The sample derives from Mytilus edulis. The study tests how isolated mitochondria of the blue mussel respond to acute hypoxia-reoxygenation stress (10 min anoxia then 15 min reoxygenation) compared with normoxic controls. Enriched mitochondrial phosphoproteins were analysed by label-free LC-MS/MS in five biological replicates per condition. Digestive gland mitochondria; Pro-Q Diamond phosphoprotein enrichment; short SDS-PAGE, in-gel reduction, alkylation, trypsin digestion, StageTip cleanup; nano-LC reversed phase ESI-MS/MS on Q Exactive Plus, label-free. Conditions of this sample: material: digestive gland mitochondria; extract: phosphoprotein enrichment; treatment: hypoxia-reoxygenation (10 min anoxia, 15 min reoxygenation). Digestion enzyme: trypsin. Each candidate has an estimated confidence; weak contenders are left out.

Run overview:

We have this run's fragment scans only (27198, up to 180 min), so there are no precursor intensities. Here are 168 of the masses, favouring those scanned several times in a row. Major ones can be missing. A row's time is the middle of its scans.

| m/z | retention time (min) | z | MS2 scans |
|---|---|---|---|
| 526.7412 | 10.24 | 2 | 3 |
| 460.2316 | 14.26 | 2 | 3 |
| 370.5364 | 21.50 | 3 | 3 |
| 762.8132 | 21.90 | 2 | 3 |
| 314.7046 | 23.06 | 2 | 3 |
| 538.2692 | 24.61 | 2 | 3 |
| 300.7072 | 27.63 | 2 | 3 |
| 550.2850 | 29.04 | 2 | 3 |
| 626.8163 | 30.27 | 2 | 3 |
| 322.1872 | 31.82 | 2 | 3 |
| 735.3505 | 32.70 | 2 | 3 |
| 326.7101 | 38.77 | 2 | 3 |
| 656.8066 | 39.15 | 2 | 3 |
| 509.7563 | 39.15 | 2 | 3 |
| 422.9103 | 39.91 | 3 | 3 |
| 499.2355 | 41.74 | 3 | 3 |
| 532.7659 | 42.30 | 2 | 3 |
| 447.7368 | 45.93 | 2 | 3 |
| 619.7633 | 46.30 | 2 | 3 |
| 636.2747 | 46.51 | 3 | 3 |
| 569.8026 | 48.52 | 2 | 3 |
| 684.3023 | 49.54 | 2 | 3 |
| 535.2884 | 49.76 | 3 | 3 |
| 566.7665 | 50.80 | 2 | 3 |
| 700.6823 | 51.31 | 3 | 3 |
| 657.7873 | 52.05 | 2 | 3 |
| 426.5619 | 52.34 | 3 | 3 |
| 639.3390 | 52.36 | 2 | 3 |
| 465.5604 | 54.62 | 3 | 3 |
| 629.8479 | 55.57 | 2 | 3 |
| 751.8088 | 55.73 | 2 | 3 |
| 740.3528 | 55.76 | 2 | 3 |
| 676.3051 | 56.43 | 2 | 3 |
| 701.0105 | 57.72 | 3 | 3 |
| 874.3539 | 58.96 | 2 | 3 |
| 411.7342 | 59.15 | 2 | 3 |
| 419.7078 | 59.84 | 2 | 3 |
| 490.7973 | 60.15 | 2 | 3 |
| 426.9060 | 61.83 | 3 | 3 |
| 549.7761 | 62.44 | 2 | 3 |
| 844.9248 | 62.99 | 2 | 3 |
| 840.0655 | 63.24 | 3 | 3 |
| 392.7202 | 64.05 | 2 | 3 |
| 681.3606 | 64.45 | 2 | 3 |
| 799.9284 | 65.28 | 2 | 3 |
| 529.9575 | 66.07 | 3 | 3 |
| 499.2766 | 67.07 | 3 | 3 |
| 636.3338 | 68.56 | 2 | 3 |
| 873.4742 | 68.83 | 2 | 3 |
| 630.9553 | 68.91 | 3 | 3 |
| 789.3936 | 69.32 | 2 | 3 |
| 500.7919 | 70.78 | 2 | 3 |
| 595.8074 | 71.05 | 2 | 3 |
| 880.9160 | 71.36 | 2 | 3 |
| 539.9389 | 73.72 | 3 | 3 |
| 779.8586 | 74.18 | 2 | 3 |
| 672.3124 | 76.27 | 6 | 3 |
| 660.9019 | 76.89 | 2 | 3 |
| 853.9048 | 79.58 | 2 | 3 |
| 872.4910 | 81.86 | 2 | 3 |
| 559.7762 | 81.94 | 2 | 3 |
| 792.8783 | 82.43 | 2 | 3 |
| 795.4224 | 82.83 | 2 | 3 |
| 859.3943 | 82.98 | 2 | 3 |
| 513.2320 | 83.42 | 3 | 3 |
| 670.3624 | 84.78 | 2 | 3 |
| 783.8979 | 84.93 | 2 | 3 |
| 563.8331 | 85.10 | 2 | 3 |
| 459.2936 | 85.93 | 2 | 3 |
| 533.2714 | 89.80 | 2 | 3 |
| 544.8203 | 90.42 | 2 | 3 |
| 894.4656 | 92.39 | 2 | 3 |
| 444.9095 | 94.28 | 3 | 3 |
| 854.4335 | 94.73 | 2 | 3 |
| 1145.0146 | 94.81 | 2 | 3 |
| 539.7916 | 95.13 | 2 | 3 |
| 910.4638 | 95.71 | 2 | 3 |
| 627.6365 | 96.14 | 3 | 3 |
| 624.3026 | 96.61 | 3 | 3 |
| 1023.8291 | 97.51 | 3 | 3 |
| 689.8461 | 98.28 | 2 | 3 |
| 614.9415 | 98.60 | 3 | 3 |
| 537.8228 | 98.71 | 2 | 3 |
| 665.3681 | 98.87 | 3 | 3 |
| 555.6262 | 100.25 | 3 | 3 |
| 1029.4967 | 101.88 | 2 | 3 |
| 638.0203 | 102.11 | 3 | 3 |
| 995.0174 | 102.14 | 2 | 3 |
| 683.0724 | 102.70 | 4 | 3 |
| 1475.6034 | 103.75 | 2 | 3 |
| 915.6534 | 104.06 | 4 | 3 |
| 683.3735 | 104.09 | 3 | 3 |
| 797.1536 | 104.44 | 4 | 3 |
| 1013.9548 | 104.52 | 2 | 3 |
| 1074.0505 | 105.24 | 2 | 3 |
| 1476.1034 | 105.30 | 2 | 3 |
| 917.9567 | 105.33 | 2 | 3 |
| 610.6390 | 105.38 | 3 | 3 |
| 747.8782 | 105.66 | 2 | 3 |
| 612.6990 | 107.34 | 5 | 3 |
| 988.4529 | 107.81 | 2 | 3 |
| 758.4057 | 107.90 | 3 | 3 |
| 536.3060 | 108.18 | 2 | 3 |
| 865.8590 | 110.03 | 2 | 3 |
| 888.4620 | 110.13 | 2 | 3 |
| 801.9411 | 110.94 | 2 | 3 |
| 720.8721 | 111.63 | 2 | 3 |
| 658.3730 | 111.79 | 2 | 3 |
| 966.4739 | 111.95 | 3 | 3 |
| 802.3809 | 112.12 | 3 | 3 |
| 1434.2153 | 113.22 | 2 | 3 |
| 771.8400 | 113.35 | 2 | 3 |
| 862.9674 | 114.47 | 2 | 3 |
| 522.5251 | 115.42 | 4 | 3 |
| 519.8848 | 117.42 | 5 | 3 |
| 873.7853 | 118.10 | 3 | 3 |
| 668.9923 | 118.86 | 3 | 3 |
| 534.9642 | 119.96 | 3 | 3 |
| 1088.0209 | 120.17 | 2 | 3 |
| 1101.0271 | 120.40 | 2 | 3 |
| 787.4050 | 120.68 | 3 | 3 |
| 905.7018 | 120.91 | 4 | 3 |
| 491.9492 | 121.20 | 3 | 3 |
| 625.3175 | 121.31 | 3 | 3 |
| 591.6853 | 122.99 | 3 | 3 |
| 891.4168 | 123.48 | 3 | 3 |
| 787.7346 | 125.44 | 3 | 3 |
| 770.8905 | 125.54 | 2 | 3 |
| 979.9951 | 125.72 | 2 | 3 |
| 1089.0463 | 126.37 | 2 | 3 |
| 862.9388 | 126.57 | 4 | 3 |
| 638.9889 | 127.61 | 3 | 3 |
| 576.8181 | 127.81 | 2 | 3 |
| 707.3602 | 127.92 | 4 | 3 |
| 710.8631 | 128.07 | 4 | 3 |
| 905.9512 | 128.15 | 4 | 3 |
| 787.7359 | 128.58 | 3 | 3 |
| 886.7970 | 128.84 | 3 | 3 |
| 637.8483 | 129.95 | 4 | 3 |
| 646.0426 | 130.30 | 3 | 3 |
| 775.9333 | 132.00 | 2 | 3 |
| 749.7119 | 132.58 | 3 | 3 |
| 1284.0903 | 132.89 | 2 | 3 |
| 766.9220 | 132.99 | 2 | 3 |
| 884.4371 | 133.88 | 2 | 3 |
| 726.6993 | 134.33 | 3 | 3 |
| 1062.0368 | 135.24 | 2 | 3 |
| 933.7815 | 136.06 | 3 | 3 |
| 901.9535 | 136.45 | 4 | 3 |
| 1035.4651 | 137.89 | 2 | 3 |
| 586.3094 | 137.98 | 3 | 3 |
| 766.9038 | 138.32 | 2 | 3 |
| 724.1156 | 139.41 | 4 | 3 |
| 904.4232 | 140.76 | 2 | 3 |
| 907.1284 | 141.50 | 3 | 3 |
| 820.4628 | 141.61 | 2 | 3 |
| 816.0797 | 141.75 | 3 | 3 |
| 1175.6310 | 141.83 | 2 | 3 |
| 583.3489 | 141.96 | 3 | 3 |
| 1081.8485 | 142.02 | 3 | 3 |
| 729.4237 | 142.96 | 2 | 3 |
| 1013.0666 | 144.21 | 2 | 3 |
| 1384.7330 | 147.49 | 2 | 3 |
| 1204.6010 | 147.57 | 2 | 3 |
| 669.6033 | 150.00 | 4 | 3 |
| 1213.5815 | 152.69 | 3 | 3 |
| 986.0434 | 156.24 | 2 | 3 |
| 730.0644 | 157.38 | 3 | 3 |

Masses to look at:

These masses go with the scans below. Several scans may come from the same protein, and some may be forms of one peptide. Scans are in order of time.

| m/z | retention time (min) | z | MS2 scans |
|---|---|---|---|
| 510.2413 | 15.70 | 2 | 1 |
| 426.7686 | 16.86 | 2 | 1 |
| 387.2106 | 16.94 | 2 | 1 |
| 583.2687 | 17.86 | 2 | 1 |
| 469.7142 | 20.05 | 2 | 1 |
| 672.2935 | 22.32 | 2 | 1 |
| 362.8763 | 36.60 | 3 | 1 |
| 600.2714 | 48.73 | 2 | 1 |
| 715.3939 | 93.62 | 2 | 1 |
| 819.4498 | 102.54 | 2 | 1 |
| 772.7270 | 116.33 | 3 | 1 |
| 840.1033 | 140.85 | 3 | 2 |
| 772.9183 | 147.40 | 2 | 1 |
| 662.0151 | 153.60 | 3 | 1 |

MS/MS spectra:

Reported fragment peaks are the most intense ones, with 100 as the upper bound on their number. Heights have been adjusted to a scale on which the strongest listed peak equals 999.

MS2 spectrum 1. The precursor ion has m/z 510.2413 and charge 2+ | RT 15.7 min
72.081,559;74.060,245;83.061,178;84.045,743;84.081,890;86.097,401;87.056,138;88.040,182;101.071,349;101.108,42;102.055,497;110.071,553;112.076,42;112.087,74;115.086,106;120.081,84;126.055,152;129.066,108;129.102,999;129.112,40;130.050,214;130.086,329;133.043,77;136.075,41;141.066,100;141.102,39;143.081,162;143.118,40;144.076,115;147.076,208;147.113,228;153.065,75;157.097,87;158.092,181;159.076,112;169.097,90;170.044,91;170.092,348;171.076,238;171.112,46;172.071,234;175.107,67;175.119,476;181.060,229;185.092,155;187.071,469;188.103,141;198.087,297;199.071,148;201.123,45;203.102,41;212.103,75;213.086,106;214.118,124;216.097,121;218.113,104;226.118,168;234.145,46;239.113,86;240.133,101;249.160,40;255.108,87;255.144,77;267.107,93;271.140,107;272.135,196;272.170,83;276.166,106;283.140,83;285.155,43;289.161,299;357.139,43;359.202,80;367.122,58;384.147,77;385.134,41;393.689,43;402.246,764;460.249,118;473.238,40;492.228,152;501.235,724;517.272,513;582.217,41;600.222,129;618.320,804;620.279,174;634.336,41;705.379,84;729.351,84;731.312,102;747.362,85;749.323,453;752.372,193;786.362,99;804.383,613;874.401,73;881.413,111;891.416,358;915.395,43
Annotated peaks:
imm(T) 74.060
imm(E-H2O) 84.045
imm(L/I) 86.097
imm(N) 87.056
imm(D) 88.040
a1+ 101.071
imm(E) 102.055
imm(R-NH3) 112.087
imm(R) 129.112
y1-NH3+ 158.092
y1+ 175.119
a2+ 188.103
b2-H2O+ 198.087
b2-NH3+ 199.071
b2+ 216.097
b3-H2O+ 255.108
y2-NH3+ 272.135
y2+ 289.161
b4-H2O+ 384.147
b4-NH3+ 385.134
y7-H2O++ 393.689
y3+ 402.246
p-H2O++ 501.235
y4+ 517.272
b6-H2O+ 600.222
y5+ 618.320
y6-H2O+ 729.351
y6+ 747.362
y7+ 804.383
y8+ 891.416
Likeliest peptide: QSGETDINR
Confidence in the match: 99%

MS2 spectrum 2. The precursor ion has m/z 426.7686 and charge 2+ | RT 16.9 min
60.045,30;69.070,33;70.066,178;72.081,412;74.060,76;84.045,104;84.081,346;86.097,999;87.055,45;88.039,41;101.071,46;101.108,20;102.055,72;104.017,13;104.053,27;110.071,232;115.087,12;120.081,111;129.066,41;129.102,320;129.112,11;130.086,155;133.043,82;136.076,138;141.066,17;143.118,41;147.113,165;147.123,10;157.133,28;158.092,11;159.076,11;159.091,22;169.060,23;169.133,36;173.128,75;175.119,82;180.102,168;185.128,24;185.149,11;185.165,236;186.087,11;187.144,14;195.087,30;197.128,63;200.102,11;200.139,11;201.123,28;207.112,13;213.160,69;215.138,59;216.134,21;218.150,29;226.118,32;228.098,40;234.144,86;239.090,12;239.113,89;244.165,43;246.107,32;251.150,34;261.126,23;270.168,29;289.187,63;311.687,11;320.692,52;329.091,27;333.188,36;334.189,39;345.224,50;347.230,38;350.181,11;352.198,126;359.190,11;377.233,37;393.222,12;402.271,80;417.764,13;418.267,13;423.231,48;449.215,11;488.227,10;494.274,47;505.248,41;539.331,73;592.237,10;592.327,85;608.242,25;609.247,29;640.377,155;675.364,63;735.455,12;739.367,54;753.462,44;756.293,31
Annotated peaks:
imm(V) 72.081
imm(T) 74.060
imm(K-NH3) 84.081
imm(L/I) 86.097
imm(K) 101.108
imm(H) 110.071
y1-H2O+ 129.102
y1-NH3+ 130.086
y1+ 147.113
internal LA-CO 157.133
internal LA 185.128
a2+ 185.165
internal LT-CO 187.144
internal LT-H2O 197.128
y2-H2O+ 200.139
y2-NH3+ 201.123
b2+ 213.160
internal LT 215.138
y2+ 218.150
internal TH 239.113
internal HL 251.150
y5++ 270.168
y3+ 289.187
y6-H2O++ 311.687
y6++ 320.692
internal LTH-H2O 334.189
internal LTH 352.198
y7++ 377.233
internal HLAA 393.222
y4+ 402.271
p-H2O++ 417.764
p-H2O++ isotope 418.267
internal THLA 423.231
y5+ 539.331
y6+ 640.377
y7-H2O+ 735.455
y7+ 753.462
Likeliest peptide: VLTHLAAK
Confidence in the match: 99%

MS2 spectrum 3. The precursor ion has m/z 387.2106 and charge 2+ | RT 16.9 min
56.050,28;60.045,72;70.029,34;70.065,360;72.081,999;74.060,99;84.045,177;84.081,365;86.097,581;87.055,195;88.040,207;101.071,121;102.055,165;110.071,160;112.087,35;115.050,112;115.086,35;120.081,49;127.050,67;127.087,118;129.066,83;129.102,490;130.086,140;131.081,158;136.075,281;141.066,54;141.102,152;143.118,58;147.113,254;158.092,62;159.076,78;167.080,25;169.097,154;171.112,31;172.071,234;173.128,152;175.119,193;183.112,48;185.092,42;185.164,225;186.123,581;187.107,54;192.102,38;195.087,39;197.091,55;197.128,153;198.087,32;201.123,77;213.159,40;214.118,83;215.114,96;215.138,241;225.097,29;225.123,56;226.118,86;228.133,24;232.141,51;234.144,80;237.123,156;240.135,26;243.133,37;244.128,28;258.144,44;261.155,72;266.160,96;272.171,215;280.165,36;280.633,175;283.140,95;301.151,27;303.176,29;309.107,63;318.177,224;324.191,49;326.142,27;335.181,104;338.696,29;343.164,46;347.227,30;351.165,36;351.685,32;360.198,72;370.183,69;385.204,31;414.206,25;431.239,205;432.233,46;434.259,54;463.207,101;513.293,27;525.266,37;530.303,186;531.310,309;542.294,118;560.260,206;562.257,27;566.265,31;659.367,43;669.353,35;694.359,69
Annotated peaks:
imm(S) 60.045
imm(P) 70.065
imm(K-NH3) 84.081
imm(L/I) 86.097
a2+ 87.055
b2+ 115.050
y1-H2O+ 129.102
y1-NH3+ 130.086
y1+ 147.113
b3+ 172.071
b4-H2O+ 225.097
internal GAP 226.118
y2+ 234.144
y5++ 266.160
internal GGAP 283.140
y3+ 347.227
internal PSLS 385.204
y4+ 434.259
y5+ 531.310
y7+ 659.367
Likeliest peptide: GGGAPSLSK
Confidence in the match: 98%

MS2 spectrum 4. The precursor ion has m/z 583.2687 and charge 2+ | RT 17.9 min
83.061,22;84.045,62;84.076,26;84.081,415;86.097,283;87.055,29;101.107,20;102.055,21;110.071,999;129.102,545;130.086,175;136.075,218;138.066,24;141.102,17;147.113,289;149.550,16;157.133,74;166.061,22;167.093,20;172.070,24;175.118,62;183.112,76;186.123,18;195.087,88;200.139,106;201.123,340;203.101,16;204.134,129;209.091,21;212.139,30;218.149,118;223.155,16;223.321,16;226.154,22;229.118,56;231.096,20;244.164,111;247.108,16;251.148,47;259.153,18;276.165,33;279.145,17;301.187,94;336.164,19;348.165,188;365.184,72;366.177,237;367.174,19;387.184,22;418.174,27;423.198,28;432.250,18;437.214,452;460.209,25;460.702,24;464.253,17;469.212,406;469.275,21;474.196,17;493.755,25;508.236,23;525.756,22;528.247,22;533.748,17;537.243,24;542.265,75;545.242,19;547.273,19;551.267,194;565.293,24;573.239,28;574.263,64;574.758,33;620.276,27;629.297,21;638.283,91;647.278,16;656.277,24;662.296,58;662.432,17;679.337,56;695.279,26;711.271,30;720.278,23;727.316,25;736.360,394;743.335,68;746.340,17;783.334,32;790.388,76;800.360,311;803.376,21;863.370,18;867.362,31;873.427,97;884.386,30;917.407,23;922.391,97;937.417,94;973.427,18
Annotated peaks:
imm(E-H2O) 84.045
imm(K-NH3) 84.081
imm(L/I) 86.097
imm(K) 101.107
a1+ 102.055
y1-H2O+ 129.102
y1-NH3+ 130.086
y1+ 147.113
y2-H2O+ 186.123
a2+ 201.123
y2+ 204.134
b2+ 229.118
a3+ 348.165
y7-NH3++ 387.184
y4+ 432.250
y8-H2O++ 460.209
y8-NH3++ 460.702
y8++ 469.212
y5+ 547.273
p-H2O++ 574.263
p-NH3++ 574.758
y6+ 662.296
y7+ 790.388
y8-CH4SO+ 873.427
y8+ 937.417
Likeliest peptide: EVM(+15.99)KDDLDGK
Confidence in the match: 90%

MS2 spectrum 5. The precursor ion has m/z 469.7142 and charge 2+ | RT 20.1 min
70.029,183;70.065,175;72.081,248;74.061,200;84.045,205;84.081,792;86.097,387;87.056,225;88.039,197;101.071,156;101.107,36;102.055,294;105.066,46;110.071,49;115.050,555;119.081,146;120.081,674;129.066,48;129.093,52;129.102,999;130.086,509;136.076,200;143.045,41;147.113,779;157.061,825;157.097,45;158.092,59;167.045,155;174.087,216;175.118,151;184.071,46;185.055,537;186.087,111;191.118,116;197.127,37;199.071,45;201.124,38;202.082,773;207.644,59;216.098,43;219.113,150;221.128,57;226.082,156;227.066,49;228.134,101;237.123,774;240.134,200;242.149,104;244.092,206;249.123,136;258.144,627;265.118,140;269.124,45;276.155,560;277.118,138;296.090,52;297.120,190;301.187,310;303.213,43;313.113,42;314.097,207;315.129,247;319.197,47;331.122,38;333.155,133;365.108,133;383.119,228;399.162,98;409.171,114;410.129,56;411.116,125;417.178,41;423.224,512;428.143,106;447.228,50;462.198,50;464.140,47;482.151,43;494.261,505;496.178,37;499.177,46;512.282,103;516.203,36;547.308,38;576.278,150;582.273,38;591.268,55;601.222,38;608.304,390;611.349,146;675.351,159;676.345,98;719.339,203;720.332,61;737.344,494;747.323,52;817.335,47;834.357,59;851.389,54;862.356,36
Annotated peaks:
imm(E-H2O) 84.045
imm(K-NH3) 84.081
a1+ 87.056
imm(Q) 101.071
imm(K) 101.107
imm(E) 102.055
imm(F) 120.081
y1-H2O+ 129.102
y1-NH3+ 130.086
y1+ 147.113
a2+ 216.098
b2-H2O+ 226.082
b2-NH3+ 227.066
b2+ 244.092
y2-H2O+ 258.144
y2+ 276.155
b3-H2O+ 313.113
b3-NH3+ 314.097
b3+ 331.122
internal GQF 333.155
y3+ 423.224
internal GQFE 462.198
b5-NH3+ 499.177
b5+ 516.203
y5+ 608.304
Likeliest peptide: NESGQFEK
Confidence in the match: 95%

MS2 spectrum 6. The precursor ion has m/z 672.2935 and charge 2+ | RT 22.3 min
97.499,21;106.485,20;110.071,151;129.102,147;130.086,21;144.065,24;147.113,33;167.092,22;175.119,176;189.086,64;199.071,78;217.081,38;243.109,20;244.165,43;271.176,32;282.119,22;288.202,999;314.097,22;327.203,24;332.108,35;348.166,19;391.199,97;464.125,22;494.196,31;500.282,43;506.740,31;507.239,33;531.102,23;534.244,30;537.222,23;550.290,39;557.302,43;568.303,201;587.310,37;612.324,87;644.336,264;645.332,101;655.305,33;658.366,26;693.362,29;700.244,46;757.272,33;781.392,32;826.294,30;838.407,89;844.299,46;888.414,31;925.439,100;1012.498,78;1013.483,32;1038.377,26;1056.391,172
Annotated peaks:
imm(H) 110.071
y1+ 175.119
a2+ 189.086
b2-H2O+ 199.071
b2+ 217.081
y2-NH3+ 271.176
internal SGH 282.119
y2+ 288.202
b3-H2O+ 314.097
b3+ 332.108
y7++ 391.199
y4+ 500.282
y10++ 506.740
y10++ isotope 507.239
y5+ 587.310
y6+ 644.336
b7+ 700.244
b8+ 757.272
y7+ 781.392
b9-H2O+ 826.294
y8+ 838.407
b9+ 844.299
y9+ 925.439
y10+ 1012.498
b11-H2O+ 1038.377
b11+ 1056.391
Likeliest peptide: DTDSSGHGSPDIR
Confidence in the match: 99%

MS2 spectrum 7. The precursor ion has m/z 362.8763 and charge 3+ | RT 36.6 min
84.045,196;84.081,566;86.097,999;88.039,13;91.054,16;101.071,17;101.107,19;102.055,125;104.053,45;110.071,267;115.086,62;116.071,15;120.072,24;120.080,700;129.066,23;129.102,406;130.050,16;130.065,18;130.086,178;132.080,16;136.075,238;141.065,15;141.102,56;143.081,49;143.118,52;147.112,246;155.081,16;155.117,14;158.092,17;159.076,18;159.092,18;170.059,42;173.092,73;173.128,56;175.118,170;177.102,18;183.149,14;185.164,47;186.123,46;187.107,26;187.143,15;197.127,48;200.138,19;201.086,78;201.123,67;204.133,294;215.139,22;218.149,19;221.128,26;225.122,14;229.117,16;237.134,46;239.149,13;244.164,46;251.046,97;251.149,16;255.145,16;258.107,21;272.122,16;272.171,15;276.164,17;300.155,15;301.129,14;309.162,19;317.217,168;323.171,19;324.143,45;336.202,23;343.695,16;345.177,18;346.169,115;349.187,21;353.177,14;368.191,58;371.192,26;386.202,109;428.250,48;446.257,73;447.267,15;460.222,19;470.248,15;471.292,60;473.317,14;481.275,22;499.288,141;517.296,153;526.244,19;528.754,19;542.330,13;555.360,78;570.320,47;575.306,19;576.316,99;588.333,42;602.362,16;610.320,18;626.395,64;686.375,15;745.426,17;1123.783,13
Annotated peaks:
imm(E-H2O) 84.045
imm(K-NH3) 84.081
imm(L/I) 86.097
internal AG-CO 101.071
a1+ 101.107
imm(E) 102.055
internal AA-CO 115.086
b3-H2O++ 120.080
internal AG 129.066
y1-H2O+ 129.102
y1-NH3+ 130.086
internal AA 143.081
y1+ 147.112
internal AE-CO 173.092
y2-H2O+ 186.123
y2-NH3+ 187.107
b2+ 200.138
internal AE 201.086
y2+ 204.133
b3-H2O+ 239.149
internal AGE 258.107
internal AAE 272.122
internal GEL 300.155
y3+ 317.217
b4-H2O+ 368.191
internal AGEL 371.192
b4+ 386.202
y4-H2O+ 428.250
y4+ 446.257
a5+ 471.292
b5-H2O+ 481.275
b5+ 499.288
y5+ 517.296
a6+ 542.330
b6+ 570.320
y6+ 588.333
Likeliest peptide: KAGELAAELGK
Confidence in the match: 99%

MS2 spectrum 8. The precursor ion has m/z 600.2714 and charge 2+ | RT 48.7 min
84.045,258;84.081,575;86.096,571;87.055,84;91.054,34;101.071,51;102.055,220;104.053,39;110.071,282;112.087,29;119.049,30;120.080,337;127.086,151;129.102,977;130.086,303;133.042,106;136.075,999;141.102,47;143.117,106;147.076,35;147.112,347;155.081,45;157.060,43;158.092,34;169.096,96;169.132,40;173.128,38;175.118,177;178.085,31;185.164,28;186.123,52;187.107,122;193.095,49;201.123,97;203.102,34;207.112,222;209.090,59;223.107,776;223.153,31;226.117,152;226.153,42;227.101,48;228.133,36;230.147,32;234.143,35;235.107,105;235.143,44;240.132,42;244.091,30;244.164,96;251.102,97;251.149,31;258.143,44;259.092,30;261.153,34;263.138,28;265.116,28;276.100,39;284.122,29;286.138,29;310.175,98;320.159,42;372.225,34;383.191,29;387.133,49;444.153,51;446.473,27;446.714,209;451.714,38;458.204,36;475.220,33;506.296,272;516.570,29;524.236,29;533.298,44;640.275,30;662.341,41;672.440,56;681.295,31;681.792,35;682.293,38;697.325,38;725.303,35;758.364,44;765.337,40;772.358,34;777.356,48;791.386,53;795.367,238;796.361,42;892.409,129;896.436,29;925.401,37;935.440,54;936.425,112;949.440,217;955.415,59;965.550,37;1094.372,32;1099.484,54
Annotated peaks:
imm(E-H2O) 84.045
imm(K-NH3) 84.081
imm(E) 102.055
imm(M) 104.053
imm(R-NH3) 112.087
y1-H2O+ 129.102
y1-NH3+ 130.086
y1+ 147.112
a2+ 230.147
b2-H2O+ 240.132
b2+ 258.143
b6+ 777.356
y6+ 795.367
Likeliest peptide: KEM(+15.99)RSEM(+15.99)EK
Confidence in the match: 30%

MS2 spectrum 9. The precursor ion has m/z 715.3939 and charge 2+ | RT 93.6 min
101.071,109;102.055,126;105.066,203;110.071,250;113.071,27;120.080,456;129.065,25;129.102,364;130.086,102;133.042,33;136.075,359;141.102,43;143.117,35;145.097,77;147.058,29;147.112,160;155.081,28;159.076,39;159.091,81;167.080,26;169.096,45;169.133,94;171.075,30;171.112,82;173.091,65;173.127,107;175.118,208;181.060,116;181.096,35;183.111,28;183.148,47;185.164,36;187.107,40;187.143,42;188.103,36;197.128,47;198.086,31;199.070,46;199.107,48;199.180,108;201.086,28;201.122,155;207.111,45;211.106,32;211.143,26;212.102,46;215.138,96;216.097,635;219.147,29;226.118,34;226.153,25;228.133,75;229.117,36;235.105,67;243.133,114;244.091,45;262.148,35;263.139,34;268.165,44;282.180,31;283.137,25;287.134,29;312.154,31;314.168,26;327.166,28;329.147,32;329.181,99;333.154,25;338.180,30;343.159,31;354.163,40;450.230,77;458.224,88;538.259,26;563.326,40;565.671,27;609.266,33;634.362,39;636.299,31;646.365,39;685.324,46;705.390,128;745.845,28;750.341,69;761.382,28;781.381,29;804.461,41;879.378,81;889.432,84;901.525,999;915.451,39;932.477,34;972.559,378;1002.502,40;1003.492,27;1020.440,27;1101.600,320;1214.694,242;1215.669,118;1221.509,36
Annotated peaks:
imm(Q) 101.071
imm(E) 102.055
imm(F) 120.080
internal AP-CO 141.102
internal VA-CO 143.117
internal AP 169.096
internal PV-CO 169.133
internal VA 171.112
internal EA-CO 173.091
y1+ 175.118
a2+ 188.103
internal PV 197.128
b2-H2O+ 198.086
b2-NH3+ 199.070
internal EA 201.086
internal LE-CO 215.138
b2+ 216.097
internal LE 243.133
internal APV 268.165
b3-NH3+ 312.154
internal LEA 314.168
b3+ 329.181
b4+ 458.224
y4+ 563.326
y5+ 634.362
y6+ 705.390
y7+ 804.461
y8+ 901.525
y9+ 972.559
y10+ 1101.600
y11+ 1214.694
Likeliest peptide: SQLEAPVAAFQIR
Confidence in the match: 99%

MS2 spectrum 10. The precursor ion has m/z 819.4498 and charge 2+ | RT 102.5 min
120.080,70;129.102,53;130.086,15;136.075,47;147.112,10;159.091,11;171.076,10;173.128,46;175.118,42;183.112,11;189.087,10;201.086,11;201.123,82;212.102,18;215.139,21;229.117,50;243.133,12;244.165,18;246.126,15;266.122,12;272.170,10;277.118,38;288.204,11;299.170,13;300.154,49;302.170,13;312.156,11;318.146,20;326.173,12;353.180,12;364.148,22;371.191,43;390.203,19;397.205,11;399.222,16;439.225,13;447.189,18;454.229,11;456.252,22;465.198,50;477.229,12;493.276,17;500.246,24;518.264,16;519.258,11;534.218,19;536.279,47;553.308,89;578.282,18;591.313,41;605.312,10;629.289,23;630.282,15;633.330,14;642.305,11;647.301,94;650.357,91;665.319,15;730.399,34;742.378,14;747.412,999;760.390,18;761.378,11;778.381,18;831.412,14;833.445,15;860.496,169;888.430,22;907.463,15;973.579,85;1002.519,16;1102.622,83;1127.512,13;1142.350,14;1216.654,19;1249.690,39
Annotated peaks:
imm(F) 120.080
internal TS-H2O 171.076
a2+ 173.128
y1+ 175.118
b2-H2O+ 183.112
internal TS 189.087
b2+ 201.123
internal IT 215.139
internal EI 243.133
internal FE 277.118
b3+ 302.170
internal SFE 364.148
b4-H2O+ 371.191
internal FEI 390.203
y4-NH3+ 439.225
y4+ 456.252
internal TSFE 465.198
internal SFEI 477.229
b5-H2O+ 518.264
y5+ 553.308
y6-NH3+ 633.330
b6-H2O+ 647.301
y6+ 650.357
y7+ 747.412
b7-H2O+ 760.390
y8+ 860.496
y9+ 973.579
y10+ 1102.622
y11+ 1249.690
Likeliest peptide: SITSFEILPPPPPSR
Confidence in the match: 99%

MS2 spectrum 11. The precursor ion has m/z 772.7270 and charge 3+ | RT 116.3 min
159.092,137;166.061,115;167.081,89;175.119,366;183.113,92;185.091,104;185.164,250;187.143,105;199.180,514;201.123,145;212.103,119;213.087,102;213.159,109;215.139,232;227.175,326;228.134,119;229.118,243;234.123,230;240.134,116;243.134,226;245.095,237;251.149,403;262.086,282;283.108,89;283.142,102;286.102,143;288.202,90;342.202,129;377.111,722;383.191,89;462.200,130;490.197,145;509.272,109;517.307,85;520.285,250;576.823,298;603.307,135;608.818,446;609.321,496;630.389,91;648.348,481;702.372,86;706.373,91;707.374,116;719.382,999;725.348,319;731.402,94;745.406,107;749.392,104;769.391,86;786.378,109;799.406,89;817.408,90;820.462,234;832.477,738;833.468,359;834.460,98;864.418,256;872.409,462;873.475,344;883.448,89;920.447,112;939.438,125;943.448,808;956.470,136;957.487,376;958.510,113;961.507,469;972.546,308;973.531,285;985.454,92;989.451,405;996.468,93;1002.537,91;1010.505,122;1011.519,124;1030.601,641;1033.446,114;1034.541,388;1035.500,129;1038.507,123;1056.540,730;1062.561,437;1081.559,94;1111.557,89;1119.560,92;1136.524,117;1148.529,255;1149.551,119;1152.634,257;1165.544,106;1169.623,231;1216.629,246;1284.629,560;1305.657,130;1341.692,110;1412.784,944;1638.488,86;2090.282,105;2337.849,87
Annotated peaks:
y1+ 175.119
a2+ 199.180
b2+ 227.175
y2+ 288.202
b3+ 342.202
y4+ 520.285
y5+ 648.348
y6-NH3+ 702.372
y6+ 719.382
y14++ 817.408
y7+ 832.477
y8+ 961.507
y9+ 1062.561
y11+ 1305.657
Likeliest peptide: LIDNVQTNLDQTELAQTMLR
Confidence in the match: 90%

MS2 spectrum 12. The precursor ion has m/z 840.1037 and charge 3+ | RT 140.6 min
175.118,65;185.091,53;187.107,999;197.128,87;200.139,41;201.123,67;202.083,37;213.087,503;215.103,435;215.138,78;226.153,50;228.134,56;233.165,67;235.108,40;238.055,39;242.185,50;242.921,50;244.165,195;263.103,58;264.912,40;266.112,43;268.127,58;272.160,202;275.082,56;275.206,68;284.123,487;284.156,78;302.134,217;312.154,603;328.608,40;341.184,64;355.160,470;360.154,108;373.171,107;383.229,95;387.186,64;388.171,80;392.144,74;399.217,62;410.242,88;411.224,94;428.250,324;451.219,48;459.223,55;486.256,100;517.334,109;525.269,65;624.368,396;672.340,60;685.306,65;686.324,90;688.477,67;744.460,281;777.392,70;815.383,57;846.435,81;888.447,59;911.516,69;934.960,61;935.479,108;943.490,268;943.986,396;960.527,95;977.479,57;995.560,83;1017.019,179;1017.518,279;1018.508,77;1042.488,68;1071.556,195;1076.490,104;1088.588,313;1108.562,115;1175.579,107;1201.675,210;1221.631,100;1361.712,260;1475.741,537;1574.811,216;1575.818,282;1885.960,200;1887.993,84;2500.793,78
Annotated peaks:
internal PD-CO 185.091
a2+ 187.107
internal NL-CO 200.139
internal PD 213.087
b2+ 215.103
internal NL 228.134
internal LK 242.185
internal SAL 272.160
internal NC(+57.02) 275.082
y2+ 275.206
b3-H2O+ 284.123
b3+ 302.134
internal PDV 312.154
b4-H2O+ 355.160
internal FPD 360.154
b4+ 373.171
internal PDVV 411.224
internal FPDV 459.223
b5+ 486.256
y4+ 517.334
internal PDVVN 525.269
y11-H2O++ 672.340
y6+ 744.460
y16-NH3++ 934.960
y16++ 943.490
y16++ isotope 943.986
y8+ 960.527
y17++ 1017.019
y17++ isotope 1017.518
y9-NH3+ 1071.556
y9+ 1088.588
y10+ 1201.675
y11+ 1361.712
y12+ 1475.741
y13+ 1574.811
y13+ isotope 1575.818
y16+ 1885.960
Likeliest peptide: DVSALFPDVVNC(+57.02)IQTDNLELKK
Confidence in the match: 99%

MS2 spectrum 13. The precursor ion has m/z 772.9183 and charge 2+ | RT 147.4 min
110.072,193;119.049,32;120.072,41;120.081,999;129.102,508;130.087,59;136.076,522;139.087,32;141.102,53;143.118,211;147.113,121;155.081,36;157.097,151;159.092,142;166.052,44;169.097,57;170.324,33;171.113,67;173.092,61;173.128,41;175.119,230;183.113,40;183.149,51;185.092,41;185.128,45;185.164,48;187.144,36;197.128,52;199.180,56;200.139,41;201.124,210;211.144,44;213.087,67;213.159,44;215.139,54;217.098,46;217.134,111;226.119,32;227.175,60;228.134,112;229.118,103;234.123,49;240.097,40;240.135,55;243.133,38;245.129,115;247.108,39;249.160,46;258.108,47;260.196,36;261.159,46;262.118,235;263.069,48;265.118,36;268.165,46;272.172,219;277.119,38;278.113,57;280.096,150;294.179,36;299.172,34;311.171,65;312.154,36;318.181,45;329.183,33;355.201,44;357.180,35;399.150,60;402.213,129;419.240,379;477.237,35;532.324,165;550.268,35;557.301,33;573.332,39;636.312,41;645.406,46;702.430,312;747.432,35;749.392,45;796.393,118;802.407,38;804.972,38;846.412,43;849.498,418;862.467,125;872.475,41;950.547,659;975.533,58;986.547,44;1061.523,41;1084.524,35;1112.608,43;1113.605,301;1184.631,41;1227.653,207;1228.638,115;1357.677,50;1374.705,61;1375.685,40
Annotated peaks:
imm(F) 120.081
imm(Y) 136.076
a2+ 143.118
b2+ 171.113
y1+ 175.119
internal LP-CO 183.149
internal LL-CO 199.180
internal LP 211.144
internal PF-CO 217.134
internal LL 227.175
internal FN-CO 234.123
internal PF 245.129
internal YT-H2O 247.108
internal IF 261.159
internal FN 262.118
internal YT 265.118
internal NY 278.113
b3+ 318.181
y3-NH3+ 402.213
y3+ 419.240
y4+ 532.324
y9++ 557.301
y5+ 645.406
y6+ 702.430
y7+ 849.498
y8+ 950.547
y9+ 1113.605
y10+ 1227.653
y11-NH3+ 1357.677
y11+ 1374.705
Likeliest peptide: GIFNYTFGLLPFR
Confidence in the match: 99%

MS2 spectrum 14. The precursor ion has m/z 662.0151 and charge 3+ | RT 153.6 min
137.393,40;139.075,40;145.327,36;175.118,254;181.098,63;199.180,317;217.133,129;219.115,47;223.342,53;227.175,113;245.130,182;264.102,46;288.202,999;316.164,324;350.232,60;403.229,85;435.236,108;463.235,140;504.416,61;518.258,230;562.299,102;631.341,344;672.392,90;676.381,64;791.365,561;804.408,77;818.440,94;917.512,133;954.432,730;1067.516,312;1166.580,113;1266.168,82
Annotated peaks:
y1+ 175.118
a2+ 199.180
internal PF-CO 217.133
b2+ 227.175
internal PF 245.130
y2+ 288.202
internal PFA 316.164
y3+ 403.229
internal PFAF 463.235
y4+ 518.258
internal PFAFV 562.299
y5+ 631.341
y6+ 791.365
b7+ 818.440
b8+ 917.512
y7+ 954.432
y8+ 1067.516
y9+ 1166.580
Likeliest peptide: LIEPFAFVLYC(+57.02)LDDIR
Confidence in the match: 99%

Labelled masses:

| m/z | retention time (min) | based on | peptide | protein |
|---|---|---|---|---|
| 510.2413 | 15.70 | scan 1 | QSGETDINR | MYO16 (A0A8S3RGF5) |
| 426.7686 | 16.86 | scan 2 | VLTHLAAK | GDAP1 (A0A8S3TGL8) |
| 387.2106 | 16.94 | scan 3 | GGGAPSLSK | MYO16 (A0A8S3RGF5) |
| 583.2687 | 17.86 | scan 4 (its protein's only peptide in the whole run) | EVM(+15.99)KDDLDGK | Inositol phosphatase domain-containing protein (A0A8S3V3Z9) (rests on one peptide) |
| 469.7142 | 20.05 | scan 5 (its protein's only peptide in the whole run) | NESGQFEK | Ig-like domain-containing protein (A0A8S3VJC6) (rests on one peptide) |
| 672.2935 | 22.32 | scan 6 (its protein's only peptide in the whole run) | DTDSSGHGSPDIR | Connector enhancer of kinase suppressor of ras 3,CNK3/IPCEF1 fusion protein,Connector enhancer of kinase suppressor of ras 2 (A0A8S3T7R5) (rests on one peptide) |
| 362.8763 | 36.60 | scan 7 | KAGELAAELGK | MYO16 (A0A8S3RGF5) |
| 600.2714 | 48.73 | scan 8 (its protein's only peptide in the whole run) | KEM(+15.99)RSEM(+15.99)EK (only a guess) | Chitin-binding type-2 domain-containing protein (A0A8S3R0N5), if the peptide is right (rests on one peptide) |
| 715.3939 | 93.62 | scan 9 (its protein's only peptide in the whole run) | SQLEAPVAAFQIR | Delta-like protein (A0A8S3UE23) (rests on one peptide) |
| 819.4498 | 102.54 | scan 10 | SITSFEILPPPPPSR | GLT1 (A0A8S3QLV1) |
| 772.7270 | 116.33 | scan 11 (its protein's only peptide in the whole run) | LIDNVQTNLDQTELAQTMLR | TMED5 (A0A8S3R775) (rests on one peptide) |
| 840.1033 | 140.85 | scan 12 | DVSALFPDVVNC(+57.02)IQTDNLELKK | AP complex subunit beta (A0A8S3QFL2) |
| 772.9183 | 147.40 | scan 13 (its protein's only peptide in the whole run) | GIFNYTFGLLPFR | Acyltransferase (A0A8S3SR36) (rests on one peptide) |
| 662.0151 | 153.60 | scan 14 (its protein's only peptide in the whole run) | LIEPFAFVLYC(+57.02)LDDIR | Protrudin (A0A8S3SFP8) (rests on one peptide) |

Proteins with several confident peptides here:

- Scans 1, 3 and 7: 3 peptides of MYO16 (MEDL_20256, A0A8S3RGF5). These scans cover residues 1540-1548, 1704-1714 and 1810-1818 of its 2079 residues.